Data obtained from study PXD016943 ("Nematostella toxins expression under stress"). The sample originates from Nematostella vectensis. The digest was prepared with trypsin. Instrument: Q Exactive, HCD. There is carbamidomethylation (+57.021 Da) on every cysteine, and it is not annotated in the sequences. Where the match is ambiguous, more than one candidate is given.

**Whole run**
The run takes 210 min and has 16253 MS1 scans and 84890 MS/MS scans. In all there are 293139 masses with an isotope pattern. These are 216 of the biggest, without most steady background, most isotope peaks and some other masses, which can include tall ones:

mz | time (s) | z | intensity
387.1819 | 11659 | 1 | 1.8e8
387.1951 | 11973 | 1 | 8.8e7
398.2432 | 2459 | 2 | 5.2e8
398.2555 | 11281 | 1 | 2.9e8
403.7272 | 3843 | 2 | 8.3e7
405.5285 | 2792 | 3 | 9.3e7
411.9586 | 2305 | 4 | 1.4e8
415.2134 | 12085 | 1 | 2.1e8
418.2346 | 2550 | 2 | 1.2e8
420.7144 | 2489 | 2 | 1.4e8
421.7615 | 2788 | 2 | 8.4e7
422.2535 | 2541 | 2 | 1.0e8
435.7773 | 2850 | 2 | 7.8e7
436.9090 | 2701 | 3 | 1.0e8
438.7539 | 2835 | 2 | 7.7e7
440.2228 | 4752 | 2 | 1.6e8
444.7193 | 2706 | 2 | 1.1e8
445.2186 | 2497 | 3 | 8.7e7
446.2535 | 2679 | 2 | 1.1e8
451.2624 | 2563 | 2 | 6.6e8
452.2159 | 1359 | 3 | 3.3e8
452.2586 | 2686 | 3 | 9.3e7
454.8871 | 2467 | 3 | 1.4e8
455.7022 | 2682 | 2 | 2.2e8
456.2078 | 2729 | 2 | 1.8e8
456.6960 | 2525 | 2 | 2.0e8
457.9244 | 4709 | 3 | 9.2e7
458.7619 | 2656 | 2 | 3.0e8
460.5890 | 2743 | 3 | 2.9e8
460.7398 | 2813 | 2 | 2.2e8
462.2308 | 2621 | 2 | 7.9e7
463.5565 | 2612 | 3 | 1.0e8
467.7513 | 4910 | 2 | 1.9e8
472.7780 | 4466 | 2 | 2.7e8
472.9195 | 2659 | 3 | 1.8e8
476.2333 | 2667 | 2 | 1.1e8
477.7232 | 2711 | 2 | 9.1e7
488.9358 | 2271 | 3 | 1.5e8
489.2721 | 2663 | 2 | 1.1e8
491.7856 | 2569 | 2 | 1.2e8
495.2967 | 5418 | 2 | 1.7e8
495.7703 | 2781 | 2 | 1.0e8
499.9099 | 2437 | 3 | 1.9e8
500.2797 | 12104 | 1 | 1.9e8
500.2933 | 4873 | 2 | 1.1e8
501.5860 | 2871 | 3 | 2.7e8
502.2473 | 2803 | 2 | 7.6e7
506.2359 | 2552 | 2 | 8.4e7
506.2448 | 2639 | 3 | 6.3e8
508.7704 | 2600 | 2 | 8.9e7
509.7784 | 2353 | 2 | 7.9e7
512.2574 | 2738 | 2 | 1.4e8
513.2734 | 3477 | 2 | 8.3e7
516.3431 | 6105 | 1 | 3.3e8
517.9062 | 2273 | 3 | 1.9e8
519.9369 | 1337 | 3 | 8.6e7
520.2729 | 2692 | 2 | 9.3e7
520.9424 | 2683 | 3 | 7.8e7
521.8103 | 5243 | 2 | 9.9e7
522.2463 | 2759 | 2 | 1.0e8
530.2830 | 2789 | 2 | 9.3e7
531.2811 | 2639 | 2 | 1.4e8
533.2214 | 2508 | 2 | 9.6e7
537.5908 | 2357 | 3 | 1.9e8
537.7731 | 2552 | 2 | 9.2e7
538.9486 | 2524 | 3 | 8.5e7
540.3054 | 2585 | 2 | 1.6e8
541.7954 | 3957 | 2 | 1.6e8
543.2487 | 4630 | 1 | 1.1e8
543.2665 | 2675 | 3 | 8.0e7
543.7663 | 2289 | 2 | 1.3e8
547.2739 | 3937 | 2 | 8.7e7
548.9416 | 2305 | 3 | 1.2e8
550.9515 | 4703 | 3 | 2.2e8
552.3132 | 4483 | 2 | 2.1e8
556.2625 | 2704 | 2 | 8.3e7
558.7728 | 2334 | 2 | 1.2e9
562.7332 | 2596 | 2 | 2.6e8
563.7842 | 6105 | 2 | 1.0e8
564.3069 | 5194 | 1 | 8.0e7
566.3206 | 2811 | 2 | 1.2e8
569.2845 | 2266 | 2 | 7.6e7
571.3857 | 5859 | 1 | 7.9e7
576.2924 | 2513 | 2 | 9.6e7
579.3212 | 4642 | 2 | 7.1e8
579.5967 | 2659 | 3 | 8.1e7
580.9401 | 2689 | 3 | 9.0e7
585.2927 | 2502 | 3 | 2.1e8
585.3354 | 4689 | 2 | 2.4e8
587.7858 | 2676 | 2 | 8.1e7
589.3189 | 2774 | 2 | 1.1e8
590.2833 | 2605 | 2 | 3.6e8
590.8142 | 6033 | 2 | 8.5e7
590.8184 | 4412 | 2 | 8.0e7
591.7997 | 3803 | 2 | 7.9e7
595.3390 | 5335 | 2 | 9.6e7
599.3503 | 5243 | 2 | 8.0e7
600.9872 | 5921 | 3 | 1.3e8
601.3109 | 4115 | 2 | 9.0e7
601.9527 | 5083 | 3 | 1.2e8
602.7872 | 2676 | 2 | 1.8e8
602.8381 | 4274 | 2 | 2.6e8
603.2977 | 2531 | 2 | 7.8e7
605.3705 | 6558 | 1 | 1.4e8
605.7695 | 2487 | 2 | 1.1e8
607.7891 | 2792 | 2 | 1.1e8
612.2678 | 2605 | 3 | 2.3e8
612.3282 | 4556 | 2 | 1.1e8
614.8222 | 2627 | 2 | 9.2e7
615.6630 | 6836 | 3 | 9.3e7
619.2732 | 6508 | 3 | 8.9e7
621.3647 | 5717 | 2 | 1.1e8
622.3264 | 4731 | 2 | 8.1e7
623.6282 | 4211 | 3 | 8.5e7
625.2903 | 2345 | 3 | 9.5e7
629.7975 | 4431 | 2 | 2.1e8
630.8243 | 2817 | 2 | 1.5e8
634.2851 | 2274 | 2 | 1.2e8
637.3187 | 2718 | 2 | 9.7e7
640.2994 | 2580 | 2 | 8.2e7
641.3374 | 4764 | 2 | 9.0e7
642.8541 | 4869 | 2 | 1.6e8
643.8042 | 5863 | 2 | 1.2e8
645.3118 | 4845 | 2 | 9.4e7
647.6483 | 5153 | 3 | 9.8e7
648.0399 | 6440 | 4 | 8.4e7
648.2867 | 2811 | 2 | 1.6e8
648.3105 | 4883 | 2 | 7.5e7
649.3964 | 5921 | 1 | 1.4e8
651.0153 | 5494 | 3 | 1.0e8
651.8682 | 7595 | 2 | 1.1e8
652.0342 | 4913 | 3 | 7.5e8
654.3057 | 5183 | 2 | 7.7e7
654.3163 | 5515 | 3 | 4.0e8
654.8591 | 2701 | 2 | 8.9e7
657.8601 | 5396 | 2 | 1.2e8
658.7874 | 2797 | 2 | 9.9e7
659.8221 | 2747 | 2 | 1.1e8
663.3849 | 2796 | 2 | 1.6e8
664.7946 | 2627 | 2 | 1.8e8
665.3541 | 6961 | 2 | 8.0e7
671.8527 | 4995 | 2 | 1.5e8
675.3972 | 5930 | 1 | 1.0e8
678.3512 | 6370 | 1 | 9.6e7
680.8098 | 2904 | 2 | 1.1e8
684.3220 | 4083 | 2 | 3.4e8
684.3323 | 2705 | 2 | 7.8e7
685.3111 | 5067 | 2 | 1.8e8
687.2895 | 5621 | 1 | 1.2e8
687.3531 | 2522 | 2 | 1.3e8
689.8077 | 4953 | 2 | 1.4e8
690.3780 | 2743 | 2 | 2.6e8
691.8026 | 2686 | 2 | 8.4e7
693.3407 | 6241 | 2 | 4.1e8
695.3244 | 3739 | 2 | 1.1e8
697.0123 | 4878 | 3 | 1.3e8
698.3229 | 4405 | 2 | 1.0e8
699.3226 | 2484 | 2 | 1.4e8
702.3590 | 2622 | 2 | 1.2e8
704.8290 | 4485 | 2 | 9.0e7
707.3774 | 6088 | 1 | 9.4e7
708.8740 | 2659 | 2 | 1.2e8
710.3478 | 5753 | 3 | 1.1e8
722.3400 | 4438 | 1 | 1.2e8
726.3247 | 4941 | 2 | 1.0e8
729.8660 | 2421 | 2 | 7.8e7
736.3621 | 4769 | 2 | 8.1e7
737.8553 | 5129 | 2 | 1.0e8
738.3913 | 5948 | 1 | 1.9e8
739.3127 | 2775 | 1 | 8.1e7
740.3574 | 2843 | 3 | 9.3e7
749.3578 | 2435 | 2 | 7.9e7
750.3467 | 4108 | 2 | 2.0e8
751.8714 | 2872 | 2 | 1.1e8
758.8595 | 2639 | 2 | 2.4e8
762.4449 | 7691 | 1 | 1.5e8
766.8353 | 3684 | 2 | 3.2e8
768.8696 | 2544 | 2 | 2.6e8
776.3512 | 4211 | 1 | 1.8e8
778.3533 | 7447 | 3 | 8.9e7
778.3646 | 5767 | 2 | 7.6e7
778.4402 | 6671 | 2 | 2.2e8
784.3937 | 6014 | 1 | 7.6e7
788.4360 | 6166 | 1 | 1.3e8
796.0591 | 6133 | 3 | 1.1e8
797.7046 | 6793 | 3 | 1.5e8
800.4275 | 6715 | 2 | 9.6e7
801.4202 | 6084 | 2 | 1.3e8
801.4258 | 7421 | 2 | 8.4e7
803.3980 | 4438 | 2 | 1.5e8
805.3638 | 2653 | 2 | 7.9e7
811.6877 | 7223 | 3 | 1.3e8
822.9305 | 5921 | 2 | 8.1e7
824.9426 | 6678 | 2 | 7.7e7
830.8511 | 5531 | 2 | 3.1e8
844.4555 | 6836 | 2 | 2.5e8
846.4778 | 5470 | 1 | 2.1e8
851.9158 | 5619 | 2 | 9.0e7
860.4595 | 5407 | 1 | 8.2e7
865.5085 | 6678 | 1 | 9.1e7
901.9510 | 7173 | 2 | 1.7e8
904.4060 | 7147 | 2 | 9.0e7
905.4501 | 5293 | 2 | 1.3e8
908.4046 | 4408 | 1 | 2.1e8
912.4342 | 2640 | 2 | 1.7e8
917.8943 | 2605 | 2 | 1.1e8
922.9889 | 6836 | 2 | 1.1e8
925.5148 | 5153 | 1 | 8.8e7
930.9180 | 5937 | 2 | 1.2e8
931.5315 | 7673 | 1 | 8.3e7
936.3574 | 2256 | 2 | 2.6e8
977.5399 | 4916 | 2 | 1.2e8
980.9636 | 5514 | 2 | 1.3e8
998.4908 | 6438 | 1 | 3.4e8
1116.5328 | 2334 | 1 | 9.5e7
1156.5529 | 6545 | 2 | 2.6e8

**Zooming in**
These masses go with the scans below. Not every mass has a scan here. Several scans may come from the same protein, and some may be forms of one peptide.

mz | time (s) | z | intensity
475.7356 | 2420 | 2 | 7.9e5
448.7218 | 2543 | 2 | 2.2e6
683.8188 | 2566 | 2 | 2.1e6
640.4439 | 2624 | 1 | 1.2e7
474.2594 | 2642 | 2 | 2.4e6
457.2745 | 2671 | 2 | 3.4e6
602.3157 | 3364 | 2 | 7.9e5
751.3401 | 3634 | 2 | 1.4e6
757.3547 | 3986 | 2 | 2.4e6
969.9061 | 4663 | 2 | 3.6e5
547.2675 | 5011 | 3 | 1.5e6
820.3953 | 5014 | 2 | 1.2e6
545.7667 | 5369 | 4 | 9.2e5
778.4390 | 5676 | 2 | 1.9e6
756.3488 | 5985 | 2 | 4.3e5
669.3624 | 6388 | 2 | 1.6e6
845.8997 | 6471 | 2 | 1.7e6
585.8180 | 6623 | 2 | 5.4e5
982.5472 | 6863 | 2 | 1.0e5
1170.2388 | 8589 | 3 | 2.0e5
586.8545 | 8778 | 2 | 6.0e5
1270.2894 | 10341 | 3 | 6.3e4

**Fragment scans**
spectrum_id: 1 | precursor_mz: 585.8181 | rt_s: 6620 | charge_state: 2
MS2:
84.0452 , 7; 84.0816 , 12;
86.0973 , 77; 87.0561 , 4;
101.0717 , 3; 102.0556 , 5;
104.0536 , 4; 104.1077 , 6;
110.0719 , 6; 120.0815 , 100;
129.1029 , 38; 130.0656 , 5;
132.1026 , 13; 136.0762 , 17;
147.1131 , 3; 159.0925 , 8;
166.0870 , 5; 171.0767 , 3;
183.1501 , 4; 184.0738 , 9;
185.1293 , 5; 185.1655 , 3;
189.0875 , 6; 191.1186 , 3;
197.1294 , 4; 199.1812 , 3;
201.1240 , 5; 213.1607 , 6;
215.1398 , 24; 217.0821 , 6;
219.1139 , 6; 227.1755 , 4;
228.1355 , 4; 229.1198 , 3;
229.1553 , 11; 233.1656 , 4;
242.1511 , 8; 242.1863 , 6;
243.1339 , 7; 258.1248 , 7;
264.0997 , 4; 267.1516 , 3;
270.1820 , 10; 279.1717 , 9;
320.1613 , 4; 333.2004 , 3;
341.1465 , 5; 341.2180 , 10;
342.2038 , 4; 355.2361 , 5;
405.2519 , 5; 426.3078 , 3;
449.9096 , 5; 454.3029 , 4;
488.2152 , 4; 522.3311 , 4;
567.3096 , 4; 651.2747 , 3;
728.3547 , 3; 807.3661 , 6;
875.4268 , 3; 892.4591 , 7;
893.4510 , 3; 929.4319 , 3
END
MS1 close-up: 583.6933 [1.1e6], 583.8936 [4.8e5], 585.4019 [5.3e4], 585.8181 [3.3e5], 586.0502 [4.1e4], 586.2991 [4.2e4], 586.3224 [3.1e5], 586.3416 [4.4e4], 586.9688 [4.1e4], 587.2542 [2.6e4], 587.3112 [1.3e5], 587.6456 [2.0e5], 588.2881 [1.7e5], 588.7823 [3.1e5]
Annotated peaks: E-H2O immonium = 84.05; K-NH3 immonium = 84.08; L/I immonium = 86.10; N immonium = 87.06; E immonium = 102.06; F immonium = 120.08; y_1+ = 132.10; Y immonium = 136.08; b_2+ = 242.19; y_2+ = 279.17; internal PEN = 341.15; b_3+ = 405.25; internal PENF = 488.22; b_7-NH3+ = 875.43; b_7+ = 892.46
Putative peptide: IKYPENFFL
Certainty: very weak
Source protein: Serine/threonine-protein phosphatase (NEMVEDRAFT_v1g240980, A7RVJ0), if the peptide is right

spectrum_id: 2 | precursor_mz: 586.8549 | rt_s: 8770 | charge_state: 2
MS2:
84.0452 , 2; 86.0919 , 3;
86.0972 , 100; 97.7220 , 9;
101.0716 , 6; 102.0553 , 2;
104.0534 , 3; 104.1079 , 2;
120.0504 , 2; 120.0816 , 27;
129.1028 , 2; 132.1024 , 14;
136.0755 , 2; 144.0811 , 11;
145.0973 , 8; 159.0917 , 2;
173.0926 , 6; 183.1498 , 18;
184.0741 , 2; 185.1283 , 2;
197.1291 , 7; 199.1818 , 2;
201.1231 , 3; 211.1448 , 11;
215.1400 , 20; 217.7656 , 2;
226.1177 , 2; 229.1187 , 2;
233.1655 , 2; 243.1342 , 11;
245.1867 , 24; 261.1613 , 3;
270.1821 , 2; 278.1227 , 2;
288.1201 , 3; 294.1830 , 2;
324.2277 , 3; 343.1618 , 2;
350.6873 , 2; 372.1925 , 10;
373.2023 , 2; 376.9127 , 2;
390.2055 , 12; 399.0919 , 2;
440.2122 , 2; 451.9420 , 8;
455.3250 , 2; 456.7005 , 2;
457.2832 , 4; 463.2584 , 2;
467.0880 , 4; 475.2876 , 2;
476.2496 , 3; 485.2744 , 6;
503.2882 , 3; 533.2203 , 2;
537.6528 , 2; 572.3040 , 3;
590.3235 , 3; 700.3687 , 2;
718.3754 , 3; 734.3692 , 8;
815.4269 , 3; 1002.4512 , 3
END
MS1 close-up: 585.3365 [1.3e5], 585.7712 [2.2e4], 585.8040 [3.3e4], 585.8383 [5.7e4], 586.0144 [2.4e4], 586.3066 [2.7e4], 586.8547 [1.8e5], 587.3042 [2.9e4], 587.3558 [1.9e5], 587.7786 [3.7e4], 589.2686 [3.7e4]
Annotated peaks: E-H2O immonium = 84.05; L/I immonium = 86.10; Q immonium = 101.07; a_1+ = 102.06; F immonium = 120.08; y_1+ = 132.10; internal PI-CO = 183.15; internal LS = 201.12; internal PI = 211.14; a_2+ = 215.14; internal QP = 226.12; internal IF-CO = 233.17; b_2+ = 243.13; y_2+ = 245.19; internal IF = 261.16; internal PIL = 324.23; b_3-H2O+ = 372.19; b_3+ = 390.21; y_4+ = 455.33; internal FLSQ = 476.25; b_4-H2O+ = 485.27; b_4+ = 503.29; b_5-H2O+ = 572.30; b_5+ = 590.32; b_6-H2O+ = 700.37; b_6+ = 718.38; b_7+ = 815.43
Putative peptide: EIFLSQPILL
Certainty: very strong
Source protein: Serine/threonine-protein phosphatase (NEMVEDRAFT_v1g240980, A7RVJ0)

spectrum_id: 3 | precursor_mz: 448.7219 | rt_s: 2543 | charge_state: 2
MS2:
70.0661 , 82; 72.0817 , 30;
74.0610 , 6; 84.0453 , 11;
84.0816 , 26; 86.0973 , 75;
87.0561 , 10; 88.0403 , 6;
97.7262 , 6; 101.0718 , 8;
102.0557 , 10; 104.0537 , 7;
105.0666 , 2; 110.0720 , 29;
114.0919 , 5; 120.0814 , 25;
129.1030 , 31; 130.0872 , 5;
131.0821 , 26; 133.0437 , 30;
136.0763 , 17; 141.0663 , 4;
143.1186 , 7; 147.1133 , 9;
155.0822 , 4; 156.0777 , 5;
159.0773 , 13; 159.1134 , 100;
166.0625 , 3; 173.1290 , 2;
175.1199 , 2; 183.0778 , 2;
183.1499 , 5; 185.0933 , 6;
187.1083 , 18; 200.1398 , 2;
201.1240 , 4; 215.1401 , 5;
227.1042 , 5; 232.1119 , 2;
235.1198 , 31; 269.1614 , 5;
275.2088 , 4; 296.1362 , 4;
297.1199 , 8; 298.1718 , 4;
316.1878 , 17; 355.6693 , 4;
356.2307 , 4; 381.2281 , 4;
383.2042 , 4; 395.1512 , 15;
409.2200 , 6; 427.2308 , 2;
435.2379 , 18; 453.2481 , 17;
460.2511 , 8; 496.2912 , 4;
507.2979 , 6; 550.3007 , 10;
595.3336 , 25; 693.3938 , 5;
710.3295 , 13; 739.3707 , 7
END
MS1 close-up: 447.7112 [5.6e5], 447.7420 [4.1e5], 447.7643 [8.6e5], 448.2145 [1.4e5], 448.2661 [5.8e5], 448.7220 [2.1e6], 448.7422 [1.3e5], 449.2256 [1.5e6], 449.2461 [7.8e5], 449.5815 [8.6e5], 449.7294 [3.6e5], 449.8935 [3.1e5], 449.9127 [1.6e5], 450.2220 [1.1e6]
Annotated peaks: P immonium = 70.07; V immonium = 72.08; L/I immonium = 86.10; H immonium = 110.07; y_1-H2O+ = 114.09; C(cam) immonium = 133.04; a_2+ = 159.11; internal PS = 185.09; b_2+ = 187.11; y_2-H2O+ = 201.12; internal PH = 235.12; y_3+ = 316.19; y_6++ = 355.67; internal CPH = 395.15; y_4-H2O+ = 435.24; y_4+ = 453.25; y_5+ = 550.30; y_6+ = 710.33
Putative peptide: SVCPHPSI
Certainty: weak
Source protein: SUEL-type lectin domain-containing protein (NEMVEDRAFT_v1g87157, A7RMZ6), if the peptide is right

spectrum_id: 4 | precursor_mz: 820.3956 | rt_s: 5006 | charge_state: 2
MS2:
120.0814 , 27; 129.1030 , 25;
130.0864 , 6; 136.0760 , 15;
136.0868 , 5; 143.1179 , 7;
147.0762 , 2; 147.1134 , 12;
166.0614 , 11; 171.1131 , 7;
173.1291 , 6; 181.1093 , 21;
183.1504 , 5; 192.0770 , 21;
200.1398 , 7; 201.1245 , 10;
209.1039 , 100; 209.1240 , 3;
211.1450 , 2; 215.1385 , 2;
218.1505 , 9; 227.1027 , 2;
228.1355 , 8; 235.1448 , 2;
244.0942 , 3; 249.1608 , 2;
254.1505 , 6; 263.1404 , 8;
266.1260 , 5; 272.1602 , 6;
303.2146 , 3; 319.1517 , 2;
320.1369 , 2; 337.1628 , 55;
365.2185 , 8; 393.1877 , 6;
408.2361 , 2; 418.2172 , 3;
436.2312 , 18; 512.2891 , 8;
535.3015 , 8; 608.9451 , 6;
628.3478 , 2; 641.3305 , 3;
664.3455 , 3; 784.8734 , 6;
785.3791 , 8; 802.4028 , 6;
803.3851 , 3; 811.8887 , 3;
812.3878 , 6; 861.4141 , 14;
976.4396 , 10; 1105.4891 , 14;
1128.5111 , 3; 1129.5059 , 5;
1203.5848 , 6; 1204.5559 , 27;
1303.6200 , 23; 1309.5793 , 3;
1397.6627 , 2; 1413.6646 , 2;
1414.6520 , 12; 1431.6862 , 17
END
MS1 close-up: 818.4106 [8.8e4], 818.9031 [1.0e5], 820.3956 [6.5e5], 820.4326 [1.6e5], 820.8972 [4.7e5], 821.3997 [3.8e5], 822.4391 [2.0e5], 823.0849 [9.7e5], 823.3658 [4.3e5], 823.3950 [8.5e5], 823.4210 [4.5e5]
Annotated peaks: F immonium = 120.08; y_1-H2O+ = 129.10; y_1-NH3+ = 130.09; Y immonium = 136.08; y_1+ = 147.11; a_2+ = 181.11; y_2-H2O+ = 200.14; y_2-NH3+ = 201.12; b_2+ = 209.10; y_2+ = 218.15; internal QV = 228.14; internal HQ = 266.13; b_3-H2O+ = 319.15; b_3-NH3+ = 320.14; b_3+ = 337.16; y_3+ = 365.22; a_4+ = 408.24; b_4-H2O+ = 418.22; b_4+ = 436.23; y_4+ = 512.29; b_5+ = 535.30; y_5+ = 641.33; b_6+ = 664.35; y_13++ = 784.87; y_13++ M+1 = 785.38; p-NH3++ = 811.89; y_7+ = 861.41; y_8+ = 976.44; y_9+ = 1105.49; b_10+ = 1128.51; y_10+ = 1204.56; y_11+ = 1303.62; y_12-H2O+ = 1413.66; y_12-NH3+ = 1414.65; y_12+ = 1431.69
Putative peptide: AHQVVEDGYEFFAK
Certainty: very strong
Source protein: Serine/threonine-protein phosphatase (NEMVEDRAFT_v1g240980, A7RVJ0)

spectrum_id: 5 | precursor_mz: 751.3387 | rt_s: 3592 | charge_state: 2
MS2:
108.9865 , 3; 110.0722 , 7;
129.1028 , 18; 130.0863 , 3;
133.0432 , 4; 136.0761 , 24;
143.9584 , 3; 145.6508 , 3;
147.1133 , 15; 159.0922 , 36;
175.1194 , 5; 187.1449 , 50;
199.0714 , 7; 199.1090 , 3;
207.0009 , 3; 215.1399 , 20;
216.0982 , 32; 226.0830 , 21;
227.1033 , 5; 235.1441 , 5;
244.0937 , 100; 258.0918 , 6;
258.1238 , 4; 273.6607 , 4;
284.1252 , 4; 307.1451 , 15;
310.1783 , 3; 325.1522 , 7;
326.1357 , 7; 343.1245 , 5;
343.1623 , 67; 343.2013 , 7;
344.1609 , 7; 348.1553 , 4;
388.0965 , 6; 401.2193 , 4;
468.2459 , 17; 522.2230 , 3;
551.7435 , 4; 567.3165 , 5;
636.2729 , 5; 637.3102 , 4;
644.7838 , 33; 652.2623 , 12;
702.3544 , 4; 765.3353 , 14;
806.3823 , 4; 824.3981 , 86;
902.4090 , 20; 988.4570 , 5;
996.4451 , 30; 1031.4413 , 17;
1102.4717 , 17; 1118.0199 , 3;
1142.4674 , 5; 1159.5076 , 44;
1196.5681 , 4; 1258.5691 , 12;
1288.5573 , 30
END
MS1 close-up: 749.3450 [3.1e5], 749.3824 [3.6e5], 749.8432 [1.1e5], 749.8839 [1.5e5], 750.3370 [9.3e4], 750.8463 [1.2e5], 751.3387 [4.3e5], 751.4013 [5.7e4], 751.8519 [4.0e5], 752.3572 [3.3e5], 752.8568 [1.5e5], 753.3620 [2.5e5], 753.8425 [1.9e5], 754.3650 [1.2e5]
Annotated peaks: y_1-H2O+ = 129.10; y_1-NH3+ = 130.09; C(cam) immonium = 133.04; Y immonium = 136.08; y_1+ = 147.11; a_2+ = 216.10; b_2-H2O+ = 226.08; b_2+ = 244.09; internal PC = 258.09; y_2+ = 310.18; b_3-H2O+ = 325.15; b_3-NH3+ = 326.14; b_3+ = 343.16; y_4+ = 468.25; y_5+ = 567.32; y_7-H2O+ = 806.38; y_7+ = 824.40; y_9+ = 996.45; y_10+ = 1159.51; y_11+ = 1258.57
Putative peptide: NEVYGDPCVGTYK
Certainty: very strong
Source protein: SUEL-type lectin domain-containing protein (NEMVEDRAFT_v1g87157, A7RMZ6)

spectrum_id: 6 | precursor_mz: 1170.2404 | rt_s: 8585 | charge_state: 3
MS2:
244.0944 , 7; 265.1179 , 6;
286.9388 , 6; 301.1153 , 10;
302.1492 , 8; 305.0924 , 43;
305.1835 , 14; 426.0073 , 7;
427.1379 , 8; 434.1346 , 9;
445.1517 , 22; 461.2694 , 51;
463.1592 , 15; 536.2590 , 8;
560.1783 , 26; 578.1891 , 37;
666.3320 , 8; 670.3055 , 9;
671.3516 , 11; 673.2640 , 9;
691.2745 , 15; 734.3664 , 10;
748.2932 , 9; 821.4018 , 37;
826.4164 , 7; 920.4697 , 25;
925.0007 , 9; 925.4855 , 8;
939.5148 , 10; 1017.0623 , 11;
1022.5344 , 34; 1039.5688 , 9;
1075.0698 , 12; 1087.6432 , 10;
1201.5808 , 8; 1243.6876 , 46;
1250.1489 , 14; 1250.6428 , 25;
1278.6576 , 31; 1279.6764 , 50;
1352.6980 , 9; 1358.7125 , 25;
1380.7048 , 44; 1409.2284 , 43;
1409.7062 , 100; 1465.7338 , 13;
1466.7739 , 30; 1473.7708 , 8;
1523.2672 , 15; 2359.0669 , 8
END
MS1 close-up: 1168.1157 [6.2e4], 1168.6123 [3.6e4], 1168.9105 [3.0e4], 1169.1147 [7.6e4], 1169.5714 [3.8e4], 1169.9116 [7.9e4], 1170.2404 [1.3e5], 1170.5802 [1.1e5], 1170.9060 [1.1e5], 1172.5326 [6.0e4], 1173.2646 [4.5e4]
Annotated peaks: none made
Putative peptide: unidentified

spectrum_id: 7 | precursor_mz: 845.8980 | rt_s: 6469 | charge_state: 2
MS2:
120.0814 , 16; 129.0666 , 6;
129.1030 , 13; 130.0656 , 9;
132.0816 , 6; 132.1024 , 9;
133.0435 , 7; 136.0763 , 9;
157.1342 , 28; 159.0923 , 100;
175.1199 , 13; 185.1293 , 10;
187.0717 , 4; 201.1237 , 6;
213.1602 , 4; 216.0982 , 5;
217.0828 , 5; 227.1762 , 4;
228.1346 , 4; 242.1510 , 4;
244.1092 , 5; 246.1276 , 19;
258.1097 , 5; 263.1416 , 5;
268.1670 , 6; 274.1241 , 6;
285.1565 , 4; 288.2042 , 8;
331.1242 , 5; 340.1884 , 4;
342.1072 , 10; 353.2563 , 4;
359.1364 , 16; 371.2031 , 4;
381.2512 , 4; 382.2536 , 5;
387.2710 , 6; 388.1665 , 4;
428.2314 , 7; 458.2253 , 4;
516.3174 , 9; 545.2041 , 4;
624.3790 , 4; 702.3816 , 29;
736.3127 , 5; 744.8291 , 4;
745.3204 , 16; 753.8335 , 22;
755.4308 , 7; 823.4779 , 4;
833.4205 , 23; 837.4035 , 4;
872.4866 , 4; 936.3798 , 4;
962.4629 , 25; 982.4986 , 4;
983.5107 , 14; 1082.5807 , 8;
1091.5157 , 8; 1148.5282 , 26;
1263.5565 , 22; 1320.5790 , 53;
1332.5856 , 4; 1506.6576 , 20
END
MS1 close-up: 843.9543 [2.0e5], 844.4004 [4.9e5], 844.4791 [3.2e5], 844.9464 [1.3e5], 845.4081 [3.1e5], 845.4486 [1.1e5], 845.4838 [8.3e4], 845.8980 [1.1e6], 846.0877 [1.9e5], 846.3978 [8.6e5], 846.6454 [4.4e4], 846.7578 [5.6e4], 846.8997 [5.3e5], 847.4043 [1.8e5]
Annotated peaks: a_2+ = 157.13; W immonium = 159.09; y_1+ = 175.12; b_2+ = 185.13; internal GE = 187.07; internal VL = 213.16; internal WG = 244.11; y_2+ = 288.20; internal WGD = 359.14; y_3+ = 387.27; b_4+ = 428.23; y_4+ = 516.32; y_6+ = 702.38; y_13-H2O++ = 744.83; y_13-NH3++ = 745.32; y_13++ = 753.83; y_7+ = 833.42; y_8+ = 962.46; y_9+ = 1091.52; y_10+ = 1148.53; y_11+ = 1263.56; y_12+ = 1320.58; y_13+ = 1506.66
Putative peptide: AIWGDGEEMGEEVLR
Certainty: very strong
Source protein: AAA+ ATPase domain-containing protein (NEMVEDRAFT_v1g244951, A7SFP4)

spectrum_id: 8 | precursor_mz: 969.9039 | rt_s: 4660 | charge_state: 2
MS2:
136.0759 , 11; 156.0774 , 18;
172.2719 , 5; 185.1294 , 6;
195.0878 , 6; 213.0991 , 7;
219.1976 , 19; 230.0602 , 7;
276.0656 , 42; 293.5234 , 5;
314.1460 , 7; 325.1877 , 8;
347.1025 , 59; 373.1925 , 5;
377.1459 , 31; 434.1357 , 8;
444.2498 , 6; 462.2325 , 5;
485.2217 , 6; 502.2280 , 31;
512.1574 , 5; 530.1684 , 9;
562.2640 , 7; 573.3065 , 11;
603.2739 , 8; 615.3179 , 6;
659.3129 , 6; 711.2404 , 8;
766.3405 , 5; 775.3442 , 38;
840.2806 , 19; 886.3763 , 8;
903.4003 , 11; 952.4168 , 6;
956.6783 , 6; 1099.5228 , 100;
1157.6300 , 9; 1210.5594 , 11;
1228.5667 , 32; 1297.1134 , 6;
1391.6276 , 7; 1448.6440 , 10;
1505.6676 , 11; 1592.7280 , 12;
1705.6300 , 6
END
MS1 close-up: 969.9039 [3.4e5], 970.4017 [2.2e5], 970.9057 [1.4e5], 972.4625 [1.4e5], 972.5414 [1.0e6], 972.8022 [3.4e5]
Annotated peaks: Y immonium = 136.08; y_1+ = 156.08; y_2-H2O+ = 195.09; y_2+ = 213.10; b_2+ = 276.07; y_3+ = 314.15; internal PVQ = 325.19; b_3+ = 347.10; b_4+ = 434.14; internal PVQC = 485.22; y_5+ = 502.23; b_6-H2O+ = 530.17; y_6+ = 615.32; b_7+ = 711.24; y_7+ = 775.34; b_8+ = 840.28; y_8-NH3+ = 886.38; y_8+ = 903.40; y_10+ = 1099.52; y_11-H2O+ = 1210.56; y_11+ = 1228.57; y_12+ = 1391.63; y_13+ = 1448.64; y_14+ = 1505.67
Putative peptide: CDASGGYEPVQCLSTTGH
Certainty: very strong
Source protein: Thyroglobulin type-1 domain-containing protein (NEMVEDRAFT_v1g107313, A7S7C3)

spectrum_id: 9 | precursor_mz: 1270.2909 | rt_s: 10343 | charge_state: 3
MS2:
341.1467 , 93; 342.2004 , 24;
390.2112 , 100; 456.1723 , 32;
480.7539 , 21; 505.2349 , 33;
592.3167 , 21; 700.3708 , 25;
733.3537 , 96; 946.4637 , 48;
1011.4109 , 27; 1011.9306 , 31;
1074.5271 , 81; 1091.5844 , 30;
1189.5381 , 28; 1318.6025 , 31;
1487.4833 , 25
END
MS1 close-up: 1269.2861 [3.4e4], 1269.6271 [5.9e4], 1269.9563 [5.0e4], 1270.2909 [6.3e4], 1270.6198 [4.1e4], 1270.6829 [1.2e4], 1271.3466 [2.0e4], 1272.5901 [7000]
Annotated peaks: y_3+ = 390.21; y_4+ = 505.23; y_6+ = 733.35; y_8+ = 946.46; y_18++ = 1011.93; y_10+ = 1074.53; y_11+ = 1189.54; y_12+ = 1318.60
Putative peptide: TLPYLVSNVIELLDVDPQ[+0.9840]DYAEEDGANVDLDSQR selected as M+2
Certainty: very weak
Other candidates: TLPYLVSNVIELLDVDPQDYAEEDGANVDLDSQR selected as M+3 - very weak; TLPYLVSN[+0.9840]VIELLDVDPQDYAEEDGANVDLDSQR selected as M+2 - very weak
The extra dalton could be deamidation or an isotope peak.
Source protein: AAA+ ATPase domain-containing protein (NEMVEDRAFT_v1g244951, A7SFP4), if the peptide is right

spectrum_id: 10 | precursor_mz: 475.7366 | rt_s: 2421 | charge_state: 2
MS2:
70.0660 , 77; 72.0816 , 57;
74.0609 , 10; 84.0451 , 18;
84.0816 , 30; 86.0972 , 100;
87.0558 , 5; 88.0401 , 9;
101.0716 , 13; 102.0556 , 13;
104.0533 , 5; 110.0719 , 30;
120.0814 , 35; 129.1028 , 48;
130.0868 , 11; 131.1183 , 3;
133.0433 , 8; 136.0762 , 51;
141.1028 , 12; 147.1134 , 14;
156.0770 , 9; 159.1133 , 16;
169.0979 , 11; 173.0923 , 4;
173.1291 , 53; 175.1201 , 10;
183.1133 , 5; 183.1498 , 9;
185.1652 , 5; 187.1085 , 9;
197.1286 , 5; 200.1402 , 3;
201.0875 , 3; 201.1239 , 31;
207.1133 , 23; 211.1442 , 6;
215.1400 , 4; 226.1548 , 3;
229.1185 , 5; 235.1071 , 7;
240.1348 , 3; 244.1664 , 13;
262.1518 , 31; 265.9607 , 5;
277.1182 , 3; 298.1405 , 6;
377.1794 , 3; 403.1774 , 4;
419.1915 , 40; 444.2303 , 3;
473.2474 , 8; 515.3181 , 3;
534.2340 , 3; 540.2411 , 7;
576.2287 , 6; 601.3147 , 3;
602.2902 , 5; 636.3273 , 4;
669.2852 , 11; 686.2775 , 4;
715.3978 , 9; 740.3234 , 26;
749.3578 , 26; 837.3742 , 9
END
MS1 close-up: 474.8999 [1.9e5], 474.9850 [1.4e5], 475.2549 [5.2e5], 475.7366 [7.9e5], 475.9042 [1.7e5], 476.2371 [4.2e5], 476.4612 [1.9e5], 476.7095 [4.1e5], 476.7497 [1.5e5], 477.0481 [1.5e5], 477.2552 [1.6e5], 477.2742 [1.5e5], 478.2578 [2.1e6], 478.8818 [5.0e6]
Annotated peaks: P immonium = 70.07; E-H2O immonium = 84.05; L/I immonium = 86.10; D immonium = 88.04; E immonium = 102.06; Y immonium = 136.08; y_1+ = 175.12; a_2+ = 183.15; b_2+ = 211.14; y_2+ = 262.15; internal PAE = 298.14; y_3+ = 377.18; y_7++ = 419.19; y_4+ = 540.24; internal PAEYD = 576.23; y_5+ = 669.29; y_6+ = 740.32; y_7+ = 837.37
Putative peptide: LPAEYDSR
Certainty: very strong
Source protein: AAA+ ATPase domain-containing protein (NEMVEDRAFT_v1g244951, A7SFP4)

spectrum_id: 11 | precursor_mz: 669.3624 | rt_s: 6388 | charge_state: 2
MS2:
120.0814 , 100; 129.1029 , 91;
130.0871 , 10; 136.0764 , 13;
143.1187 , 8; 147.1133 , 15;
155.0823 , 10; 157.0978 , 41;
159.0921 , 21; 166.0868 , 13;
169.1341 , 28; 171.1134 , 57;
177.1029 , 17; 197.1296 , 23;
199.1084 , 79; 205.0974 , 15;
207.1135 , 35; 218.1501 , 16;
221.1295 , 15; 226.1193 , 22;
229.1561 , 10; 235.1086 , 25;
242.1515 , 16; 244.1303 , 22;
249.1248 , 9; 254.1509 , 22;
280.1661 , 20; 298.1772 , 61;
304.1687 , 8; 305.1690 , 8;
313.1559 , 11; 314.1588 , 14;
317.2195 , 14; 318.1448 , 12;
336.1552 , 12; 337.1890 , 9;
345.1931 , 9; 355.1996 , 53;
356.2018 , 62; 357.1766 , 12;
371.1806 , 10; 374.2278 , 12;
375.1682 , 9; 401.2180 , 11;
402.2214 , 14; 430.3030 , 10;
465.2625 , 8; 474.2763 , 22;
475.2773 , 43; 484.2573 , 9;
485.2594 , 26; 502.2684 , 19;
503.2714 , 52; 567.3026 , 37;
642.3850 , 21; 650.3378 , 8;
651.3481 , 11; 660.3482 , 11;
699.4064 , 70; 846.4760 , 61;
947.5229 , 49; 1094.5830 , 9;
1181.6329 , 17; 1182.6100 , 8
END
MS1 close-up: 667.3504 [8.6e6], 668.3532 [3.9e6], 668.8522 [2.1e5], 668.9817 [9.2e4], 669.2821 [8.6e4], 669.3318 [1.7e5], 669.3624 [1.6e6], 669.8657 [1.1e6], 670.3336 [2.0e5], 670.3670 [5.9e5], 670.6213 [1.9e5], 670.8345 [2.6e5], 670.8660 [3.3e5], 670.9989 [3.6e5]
Annotated peaks: F immonium = 120.08; a_2+ = 129.10; y_1-NH3+ = 130.09; y_1+ = 147.11; b_2+ = 157.10; y_2+ = 218.15; b_3-H2O+ = 226.12; b_3+ = 244.13; y_3+ = 317.22; internal SFT-H2O = 318.14; internal SFT = 336.16; y_4+ = 430.30; y_9-H2O++ = 465.26; y_6+ = 642.39; y_7+ = 699.41; y_8+ = 846.48; y_9+ = 947.52; y_10+ = 1094.58; y_11+ = 1181.63
Putative peptide: GVSFTFGPDIVAK
Certainty: very strong
Source protein: Serine/threonine-protein phosphatase (NEMVEDRAFT_v1g240980, A7RVJ0)

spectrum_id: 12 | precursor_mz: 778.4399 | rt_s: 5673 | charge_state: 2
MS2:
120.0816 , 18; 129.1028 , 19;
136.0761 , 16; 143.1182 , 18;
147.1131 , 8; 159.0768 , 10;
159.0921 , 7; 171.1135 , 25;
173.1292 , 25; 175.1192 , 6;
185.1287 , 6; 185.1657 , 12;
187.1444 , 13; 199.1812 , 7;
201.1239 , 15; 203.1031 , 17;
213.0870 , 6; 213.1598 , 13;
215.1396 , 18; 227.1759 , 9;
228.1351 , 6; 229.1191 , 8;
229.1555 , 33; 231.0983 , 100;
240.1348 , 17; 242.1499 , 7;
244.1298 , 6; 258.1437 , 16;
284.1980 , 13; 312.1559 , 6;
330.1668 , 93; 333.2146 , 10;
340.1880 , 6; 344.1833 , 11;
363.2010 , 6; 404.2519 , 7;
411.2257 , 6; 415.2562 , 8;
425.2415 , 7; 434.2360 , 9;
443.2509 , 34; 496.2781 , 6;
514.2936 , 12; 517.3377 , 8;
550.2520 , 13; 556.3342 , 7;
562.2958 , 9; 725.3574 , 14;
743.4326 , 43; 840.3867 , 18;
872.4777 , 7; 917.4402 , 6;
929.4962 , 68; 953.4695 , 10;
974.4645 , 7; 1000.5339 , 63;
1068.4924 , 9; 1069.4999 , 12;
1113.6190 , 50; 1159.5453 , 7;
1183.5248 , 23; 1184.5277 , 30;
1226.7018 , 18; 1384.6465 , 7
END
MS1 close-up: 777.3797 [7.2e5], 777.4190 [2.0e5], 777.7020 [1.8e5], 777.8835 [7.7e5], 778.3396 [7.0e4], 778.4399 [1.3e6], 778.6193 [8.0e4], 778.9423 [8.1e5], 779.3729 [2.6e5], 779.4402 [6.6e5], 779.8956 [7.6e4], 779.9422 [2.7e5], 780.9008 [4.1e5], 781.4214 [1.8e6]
Annotated peaks: y_1-H2O+ = 129.10; y_1+ = 147.11; internal AS = 159.08; internal LA = 185.13; internal VI-CO = 185.17; internal IL-CO = 199.18; internal EV-CO = 201.12; a_2+ = 203.10; b_2-H2O+ = 213.09; internal VI = 213.16; internal IL = 227.18; internal EV = 229.12; y_2-NH3+ = 229.16; b_2+ = 231.10; internal ASV-H2O = 240.13; internal LAG = 242.15; internal ASV = 258.14; b_3-H2O+ = 312.16; b_3+ = 330.17; y_3+ = 333.21; internal PEL = 340.19; y_4+ = 404.25; internal PELA = 411.23; a_4+ = 415.26; b_4-H2O+ = 425.24; b_4+ = 443.25; y_5+ = 517.34; b_5+ = 556.33; y_7+ = 743.43; y_8+ = 872.48; y_9+ = 929.50; y_10+ = 1000.53; y_11+ = 1113.62; y_12+ = 1226.70
Putative peptide: TEVILAGEPELASVK
Certainty: very strong
Source protein: tRNA synthetases class I (E and Q) anti-codon binding domain-containing protein (NEMVEDRAFT_v1g75104, A7T704)

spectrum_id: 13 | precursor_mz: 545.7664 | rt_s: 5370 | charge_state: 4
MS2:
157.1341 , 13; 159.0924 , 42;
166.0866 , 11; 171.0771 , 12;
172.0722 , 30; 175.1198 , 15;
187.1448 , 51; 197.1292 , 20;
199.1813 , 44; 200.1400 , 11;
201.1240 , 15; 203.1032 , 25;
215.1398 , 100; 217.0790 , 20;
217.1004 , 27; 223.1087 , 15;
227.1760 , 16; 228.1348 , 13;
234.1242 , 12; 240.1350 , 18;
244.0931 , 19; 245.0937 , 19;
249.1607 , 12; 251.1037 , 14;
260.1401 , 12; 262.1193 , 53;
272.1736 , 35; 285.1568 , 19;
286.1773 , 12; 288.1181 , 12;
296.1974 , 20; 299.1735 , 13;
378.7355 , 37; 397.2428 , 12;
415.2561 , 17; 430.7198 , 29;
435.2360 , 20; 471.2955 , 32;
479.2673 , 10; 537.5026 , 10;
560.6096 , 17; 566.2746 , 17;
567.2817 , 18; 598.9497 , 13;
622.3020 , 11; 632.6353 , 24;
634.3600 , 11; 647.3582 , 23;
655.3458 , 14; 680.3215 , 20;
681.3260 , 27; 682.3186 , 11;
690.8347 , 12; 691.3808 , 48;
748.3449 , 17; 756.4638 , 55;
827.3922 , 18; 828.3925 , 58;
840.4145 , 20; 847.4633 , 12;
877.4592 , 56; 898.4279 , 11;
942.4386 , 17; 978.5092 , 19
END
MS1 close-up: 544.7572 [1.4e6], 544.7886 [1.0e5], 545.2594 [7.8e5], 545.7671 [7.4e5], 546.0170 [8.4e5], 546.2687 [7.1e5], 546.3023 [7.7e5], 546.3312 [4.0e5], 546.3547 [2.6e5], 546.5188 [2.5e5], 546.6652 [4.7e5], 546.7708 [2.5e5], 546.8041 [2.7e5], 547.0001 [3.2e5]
Annotated peaks: b_2+ = 172.07; y_4++ = 240.14; b_3+ = 285.16; y_4+ = 479.27; y_14+++ = 560.61; y_15+++ = 598.95; y_10++ = 622.30; y_16+++ = 632.64; y_11-NH3++ = 682.32; y_11++ = 690.83; y_12++ = 748.34; y_14++ = 840.41
Putative peptide: NGLTDAIDHYSKEEQGFQK
Certainty: strong
Source protein: Tetraspanin (NEMVEDRAFT_v1g237418, A7SPQ7)
Probably mixed in: FNFNMYPR (2+), giving y_1+ = 175.12; b_2+ = 262.12; y_2+ = 272.17; y_3+ = 435.24; y_4+ = 566.27; y_5+ = 680.32; y_6+ = 827.39

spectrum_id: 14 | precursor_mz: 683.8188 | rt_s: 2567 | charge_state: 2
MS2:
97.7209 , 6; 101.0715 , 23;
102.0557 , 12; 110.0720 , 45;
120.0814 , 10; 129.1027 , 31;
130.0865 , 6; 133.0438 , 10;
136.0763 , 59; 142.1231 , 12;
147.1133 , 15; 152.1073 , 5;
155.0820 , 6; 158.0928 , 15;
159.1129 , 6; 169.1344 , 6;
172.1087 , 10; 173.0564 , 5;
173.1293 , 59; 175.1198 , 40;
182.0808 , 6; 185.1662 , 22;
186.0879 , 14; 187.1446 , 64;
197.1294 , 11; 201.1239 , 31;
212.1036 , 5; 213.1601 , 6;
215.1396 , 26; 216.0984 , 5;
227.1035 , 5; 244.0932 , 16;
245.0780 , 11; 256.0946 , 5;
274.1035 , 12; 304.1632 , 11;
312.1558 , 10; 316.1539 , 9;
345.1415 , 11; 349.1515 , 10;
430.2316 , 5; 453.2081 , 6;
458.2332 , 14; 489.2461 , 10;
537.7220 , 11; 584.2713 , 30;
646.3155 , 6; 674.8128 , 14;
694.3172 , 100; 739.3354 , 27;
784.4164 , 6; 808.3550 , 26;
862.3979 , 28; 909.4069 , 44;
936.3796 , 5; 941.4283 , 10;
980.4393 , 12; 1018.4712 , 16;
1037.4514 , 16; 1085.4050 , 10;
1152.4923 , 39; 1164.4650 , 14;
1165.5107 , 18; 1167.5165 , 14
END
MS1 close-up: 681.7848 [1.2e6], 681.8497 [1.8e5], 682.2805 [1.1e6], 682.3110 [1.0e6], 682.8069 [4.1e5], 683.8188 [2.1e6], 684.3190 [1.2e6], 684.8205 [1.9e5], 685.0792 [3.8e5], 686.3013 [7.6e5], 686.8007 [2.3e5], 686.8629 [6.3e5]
Annotated peaks: E immonium = 102.06; Y immonium = 136.08; a_2+ = 158.09; y_1+ = 175.12; b_2+ = 186.09; internal VSE = 316.15; b_3+ = 349.15; y_4+ = 458.23; y_6+ = 646.32; p-H2O++ = 674.81; b_8+ = 808.36; y_8+ = 862.40; b_9+ = 909.41; y_10+ = 1018.47
Putative peptide: NAYGVSESTPADR
Certainty: very strong
Source protein: Thyroglobulin type-1 domain-containing protein (NEMVEDRAFT_v1g107313, A7S7C3)

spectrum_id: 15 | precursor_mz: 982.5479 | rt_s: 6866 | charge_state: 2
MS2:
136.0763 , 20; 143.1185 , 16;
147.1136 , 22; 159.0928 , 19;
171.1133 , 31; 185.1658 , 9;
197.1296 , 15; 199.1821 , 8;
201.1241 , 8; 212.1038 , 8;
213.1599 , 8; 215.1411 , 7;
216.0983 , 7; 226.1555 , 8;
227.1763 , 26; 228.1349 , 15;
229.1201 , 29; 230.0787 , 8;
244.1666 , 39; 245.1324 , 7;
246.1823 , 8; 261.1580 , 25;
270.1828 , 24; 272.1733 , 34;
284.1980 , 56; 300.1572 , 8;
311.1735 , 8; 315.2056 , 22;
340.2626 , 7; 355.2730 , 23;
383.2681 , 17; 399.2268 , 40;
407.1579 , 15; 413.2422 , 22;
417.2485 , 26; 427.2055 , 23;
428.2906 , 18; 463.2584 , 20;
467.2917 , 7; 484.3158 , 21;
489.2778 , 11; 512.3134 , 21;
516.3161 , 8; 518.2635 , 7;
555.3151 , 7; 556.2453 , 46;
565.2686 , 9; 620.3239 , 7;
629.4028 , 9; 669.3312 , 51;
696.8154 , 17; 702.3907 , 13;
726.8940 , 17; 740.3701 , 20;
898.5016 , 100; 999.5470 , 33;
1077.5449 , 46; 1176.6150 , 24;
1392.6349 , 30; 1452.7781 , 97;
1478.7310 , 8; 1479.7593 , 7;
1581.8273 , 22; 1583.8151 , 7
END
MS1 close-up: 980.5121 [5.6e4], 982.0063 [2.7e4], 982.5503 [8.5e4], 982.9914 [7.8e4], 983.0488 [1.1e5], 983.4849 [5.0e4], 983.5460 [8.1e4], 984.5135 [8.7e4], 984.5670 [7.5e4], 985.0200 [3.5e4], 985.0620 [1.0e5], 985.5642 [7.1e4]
Annotated peaks: a_2+ = 143.12; y_1+ = 147.11; b_2+ = 171.11; y_2+ = 261.16; internal GLV = 270.18; b_3+ = 284.20; a_4+ = 355.27; b_4+ = 383.27; internal GLVE = 399.23; y_4+ = 417.25; a_5+ = 484.32; b_5+ = 512.31; y_5+ = 516.32; y_6+ = 629.40; y_14++ = 726.89; y_9+ = 898.50; y_10+ = 999.55; y_14+ = 1452.78; y_15+ = 1581.83
Putative peptide: IGLVEPENLTPGDLVGVNK
Certainty: very strong
Source protein: AAA+ ATPase domain-containing protein (NEMVEDRAFT_v1g244951, A7SFP4)

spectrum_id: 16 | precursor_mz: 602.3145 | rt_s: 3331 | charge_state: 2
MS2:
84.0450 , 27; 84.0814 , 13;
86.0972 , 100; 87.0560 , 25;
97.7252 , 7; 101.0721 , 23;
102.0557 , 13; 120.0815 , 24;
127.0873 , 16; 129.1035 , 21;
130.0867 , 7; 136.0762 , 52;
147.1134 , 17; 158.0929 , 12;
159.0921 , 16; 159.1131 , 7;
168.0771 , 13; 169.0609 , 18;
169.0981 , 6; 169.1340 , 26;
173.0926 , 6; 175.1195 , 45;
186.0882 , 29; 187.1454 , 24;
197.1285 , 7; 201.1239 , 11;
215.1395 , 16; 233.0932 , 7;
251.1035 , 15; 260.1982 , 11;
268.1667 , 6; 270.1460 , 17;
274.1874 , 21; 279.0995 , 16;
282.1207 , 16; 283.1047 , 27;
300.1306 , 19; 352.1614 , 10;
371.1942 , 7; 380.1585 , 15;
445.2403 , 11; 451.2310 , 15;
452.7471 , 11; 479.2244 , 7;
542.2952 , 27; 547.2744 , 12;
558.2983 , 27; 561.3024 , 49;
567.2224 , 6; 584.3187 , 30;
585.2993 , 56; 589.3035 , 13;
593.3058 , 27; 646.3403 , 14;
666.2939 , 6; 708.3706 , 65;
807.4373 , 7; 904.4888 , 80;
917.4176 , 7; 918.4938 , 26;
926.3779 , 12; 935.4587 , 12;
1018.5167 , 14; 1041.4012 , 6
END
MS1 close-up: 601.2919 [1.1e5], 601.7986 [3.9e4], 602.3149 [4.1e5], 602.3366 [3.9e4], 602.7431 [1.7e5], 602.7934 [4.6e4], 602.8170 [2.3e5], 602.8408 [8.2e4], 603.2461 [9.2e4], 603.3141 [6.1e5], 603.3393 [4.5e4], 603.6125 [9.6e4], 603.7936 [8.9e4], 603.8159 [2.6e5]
Annotated peaks: E-H2O immonium = 84.05; N immonium = 87.06; a_1+ = 101.07; E immonium = 102.06; F immonium = 120.08; a_2+ = 158.09; b_2-H2O+ = 168.08; b_2-NH3+ = 169.06; y_1+ = 175.12; b_2+ = 186.09; y_2+ = 274.19; b_3-H2O+ = 282.12; b_3-NH3+ = 283.10; b_3+ = 300.13; b_4-NH3+ = 380.16; y_8++ = 452.75; b_5-NH3+ = 479.22; y_5+ = 561.30; p-H2O++ = 593.31; y_6+ = 708.37; y_7+ = 807.44; y_8+ = 904.49
Putative peptide: QGNPVFGTEVR
Certainty: very strong
Source protein: Thyroglobulin type-1 domain-containing protein (NEMVEDRAFT_v1g107313, A7S7C3)

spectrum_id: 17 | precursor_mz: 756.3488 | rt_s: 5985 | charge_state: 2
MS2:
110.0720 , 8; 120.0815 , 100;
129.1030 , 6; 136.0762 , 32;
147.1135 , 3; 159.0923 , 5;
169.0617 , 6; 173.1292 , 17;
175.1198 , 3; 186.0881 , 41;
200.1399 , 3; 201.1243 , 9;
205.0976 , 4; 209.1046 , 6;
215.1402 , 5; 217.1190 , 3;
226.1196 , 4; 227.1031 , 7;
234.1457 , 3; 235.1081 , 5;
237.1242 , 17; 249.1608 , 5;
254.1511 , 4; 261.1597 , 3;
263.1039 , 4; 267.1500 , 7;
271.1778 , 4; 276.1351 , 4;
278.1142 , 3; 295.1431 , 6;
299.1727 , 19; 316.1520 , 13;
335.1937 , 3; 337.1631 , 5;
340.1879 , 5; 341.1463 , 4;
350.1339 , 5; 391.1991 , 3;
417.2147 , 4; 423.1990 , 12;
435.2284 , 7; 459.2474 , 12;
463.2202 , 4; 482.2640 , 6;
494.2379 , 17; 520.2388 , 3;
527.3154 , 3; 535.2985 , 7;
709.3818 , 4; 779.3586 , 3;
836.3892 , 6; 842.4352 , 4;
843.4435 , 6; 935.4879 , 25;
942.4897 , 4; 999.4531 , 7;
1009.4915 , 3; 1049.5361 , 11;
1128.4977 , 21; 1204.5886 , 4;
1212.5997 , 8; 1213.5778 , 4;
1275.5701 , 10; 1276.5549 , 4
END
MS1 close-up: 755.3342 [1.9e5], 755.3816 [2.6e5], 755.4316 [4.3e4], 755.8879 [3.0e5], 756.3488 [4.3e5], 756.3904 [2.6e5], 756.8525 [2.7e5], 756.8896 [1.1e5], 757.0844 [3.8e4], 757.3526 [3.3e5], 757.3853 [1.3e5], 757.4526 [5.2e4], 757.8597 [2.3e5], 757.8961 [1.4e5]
Relative to scan 4, this peptide measures about 128.09 Da lighter. Recurring here: that scan's b_2+, b_3+, b_5+ and b_10+. Moved by the same mass: scan 4's y_3+ to 237.12 (y_2+ here).
Annotated peaks: H immonium = 110.07; F immonium = 120.08; Y immonium = 136.08; b_2+ = 209.10; y_2+ = 237.12; b_3+ = 337.16; internal GYE = 350.13; b_5+ = 535.30; b_7+ = 779.36; b_8+ = 836.39; b_9+ = 999.45; b_10+ = 1128.50; b_11+ = 1275.57
Putative peptide: AHQVVEDGYEFFA
Certainty: very strong
Source protein: Serine/threonine-protein phosphatase (NEMVEDRAFT_v1g240980, A7RVJ0)

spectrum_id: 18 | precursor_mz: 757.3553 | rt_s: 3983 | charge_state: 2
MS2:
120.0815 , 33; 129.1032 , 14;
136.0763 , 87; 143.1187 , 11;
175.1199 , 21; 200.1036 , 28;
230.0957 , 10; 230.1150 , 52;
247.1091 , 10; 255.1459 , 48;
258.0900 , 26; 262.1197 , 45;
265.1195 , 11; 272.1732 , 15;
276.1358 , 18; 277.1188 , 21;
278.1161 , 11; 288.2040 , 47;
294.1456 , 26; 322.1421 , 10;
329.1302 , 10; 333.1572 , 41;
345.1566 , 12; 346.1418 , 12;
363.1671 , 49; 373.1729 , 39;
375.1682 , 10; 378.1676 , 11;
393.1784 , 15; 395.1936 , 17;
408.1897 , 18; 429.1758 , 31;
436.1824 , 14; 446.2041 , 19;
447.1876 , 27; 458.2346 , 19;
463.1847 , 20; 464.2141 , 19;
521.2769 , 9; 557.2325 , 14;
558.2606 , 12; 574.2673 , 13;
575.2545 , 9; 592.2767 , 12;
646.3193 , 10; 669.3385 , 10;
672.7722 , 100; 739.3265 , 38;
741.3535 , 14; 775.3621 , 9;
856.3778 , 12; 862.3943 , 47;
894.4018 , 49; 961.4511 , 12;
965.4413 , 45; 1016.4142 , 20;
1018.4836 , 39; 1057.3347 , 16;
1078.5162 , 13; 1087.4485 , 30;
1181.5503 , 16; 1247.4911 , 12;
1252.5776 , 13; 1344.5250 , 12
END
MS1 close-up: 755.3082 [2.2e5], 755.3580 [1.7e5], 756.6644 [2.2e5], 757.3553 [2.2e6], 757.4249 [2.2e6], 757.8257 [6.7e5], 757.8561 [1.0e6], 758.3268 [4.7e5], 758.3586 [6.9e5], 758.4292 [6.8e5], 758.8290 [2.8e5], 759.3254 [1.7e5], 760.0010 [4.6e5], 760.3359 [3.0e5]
Against scan 14, this peptide measures about 147.07 Da heavier. Recurring here: scan 14's y_1+, y_4+, y_6+, y_8+ and y_10+. Shifted by that mass: that scan's b_2+ to 333.16 (b_3+ here).
Annotated peaks: F immonium = 120.08; Y immonium = 136.08; y_1+ = 175.12; b_2+ = 262.12; b_3+ = 333.16; internal GVSE = 373.17; y_4+ = 458.23; y_6+ = 646.32; y_7+ = 775.36; y_8+ = 862.39; y_10+ = 1018.48; y_11+ = 1181.55; y_12+ = 1252.58
Putative peptide: FNAYGVSESTPADR
Certainty: very strong
Source protein: Thyroglobulin type-1 domain-containing protein (NEMVEDRAFT_v1g107313, A7S7C3)

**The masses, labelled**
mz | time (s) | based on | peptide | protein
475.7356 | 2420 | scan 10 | LPAEYDSR | AAA+ ATPase domain-containing protein (A7SFP4)
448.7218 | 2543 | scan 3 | SVCPHPSI (uncertain) | SUEL-type lectin domain-containing protein (A7RMZ6), if the peptide is right
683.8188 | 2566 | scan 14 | NAYGVSESTPADR | Thyroglobulin type-1 domain-containing protein (A7S7C3)
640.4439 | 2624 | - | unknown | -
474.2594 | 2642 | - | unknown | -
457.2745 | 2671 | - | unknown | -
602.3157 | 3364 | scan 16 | QGNPVFGTEVR | Thyroglobulin type-1 domain-containing protein (A7S7C3)
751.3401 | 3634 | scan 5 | NEVYGDPCVGTYK | SUEL-type lectin domain-containing protein (A7RMZ6)
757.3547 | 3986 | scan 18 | FNAYGVSESTPADR | Thyroglobulin type-1 domain-containing protein (A7S7C3)
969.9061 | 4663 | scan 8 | CDASGGYEPVQCLSTTGH | Thyroglobulin type-1 domain-containing protein (A7S7C3)
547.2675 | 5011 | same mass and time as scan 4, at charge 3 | AHQVVEDGYEFFAK | Serine/threonine-protein phosphatase (A7RVJ0)
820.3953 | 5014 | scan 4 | AHQVVEDGYEFFAK | Serine/threonine-protein phosphatase (A7RVJ0)
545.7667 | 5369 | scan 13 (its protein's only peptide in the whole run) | NGLTDAIDHYSKEEQGFQK | Tetraspanin (A7SPQ7) (rests on one peptide)
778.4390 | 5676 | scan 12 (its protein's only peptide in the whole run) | TEVILAGEPELASVK | tRNA synthetases class I (E and Q) anti-codon binding domain-containing protein (A7T704) (rests on one peptide)
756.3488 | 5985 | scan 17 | AHQVVEDGYEFFA | Serine/threonine-protein phosphatase (A7RVJ0)
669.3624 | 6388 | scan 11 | GVSFTFGPDIVAK | Serine/threonine-protein phosphatase (A7RVJ0)
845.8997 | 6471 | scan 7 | AIWGDGEEMGEEVLR | AAA+ ATPase domain-containing protein (A7SFP4)
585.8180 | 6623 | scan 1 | IKYPENFFL (only a guess) | Serine/threonine-protein phosphatase (A7RVJ0), if the peptide is right
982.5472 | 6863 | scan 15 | IGLVEPENLTPGDLVGVNK | AAA+ ATPase domain-containing protein (A7SFP4)
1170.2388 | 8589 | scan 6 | unknown | -
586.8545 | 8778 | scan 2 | EIFLSQPILL | Serine/threonine-protein phosphatase (A7RVJ0)
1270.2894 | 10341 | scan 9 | TLPYLVSNVIELLDVDPQ[+0.9840]DYAEEDGANVDLDSQR selected as M+2 (only a guess) | AAA+ ATPase domain-containing protein (A7SFP4), if the peptide is right

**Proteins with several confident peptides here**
- Scans 2, 4, 11 and 17: 4 peptides of Serine/threonine-protein phosphatase (NEMVEDRAFT_v1g240980, A7RVJ0). These scans cover residues 44-53, 222-234 and 247-260 of its 328 residues. Scan 1 may belong here too.
- Scans 7, 10 and 15: 3 peptides of AAA+ ATPase domain-containing protein (NEMVEDRAFT_v1g244951, A7SFP4). These scans cover residues 9-23, 126-144 and 153-160 of its 428 residues. Scan 9 may belong here too.
- Scans 8, 14, 16 and 18: 4 peptides of Thyroglobulin type-1 domain-containing protein (NEMVEDRAFT_v1g107313, A7S7C3). These scans cover residues 31-41, 60-73 and 78-95 of its 188 residues.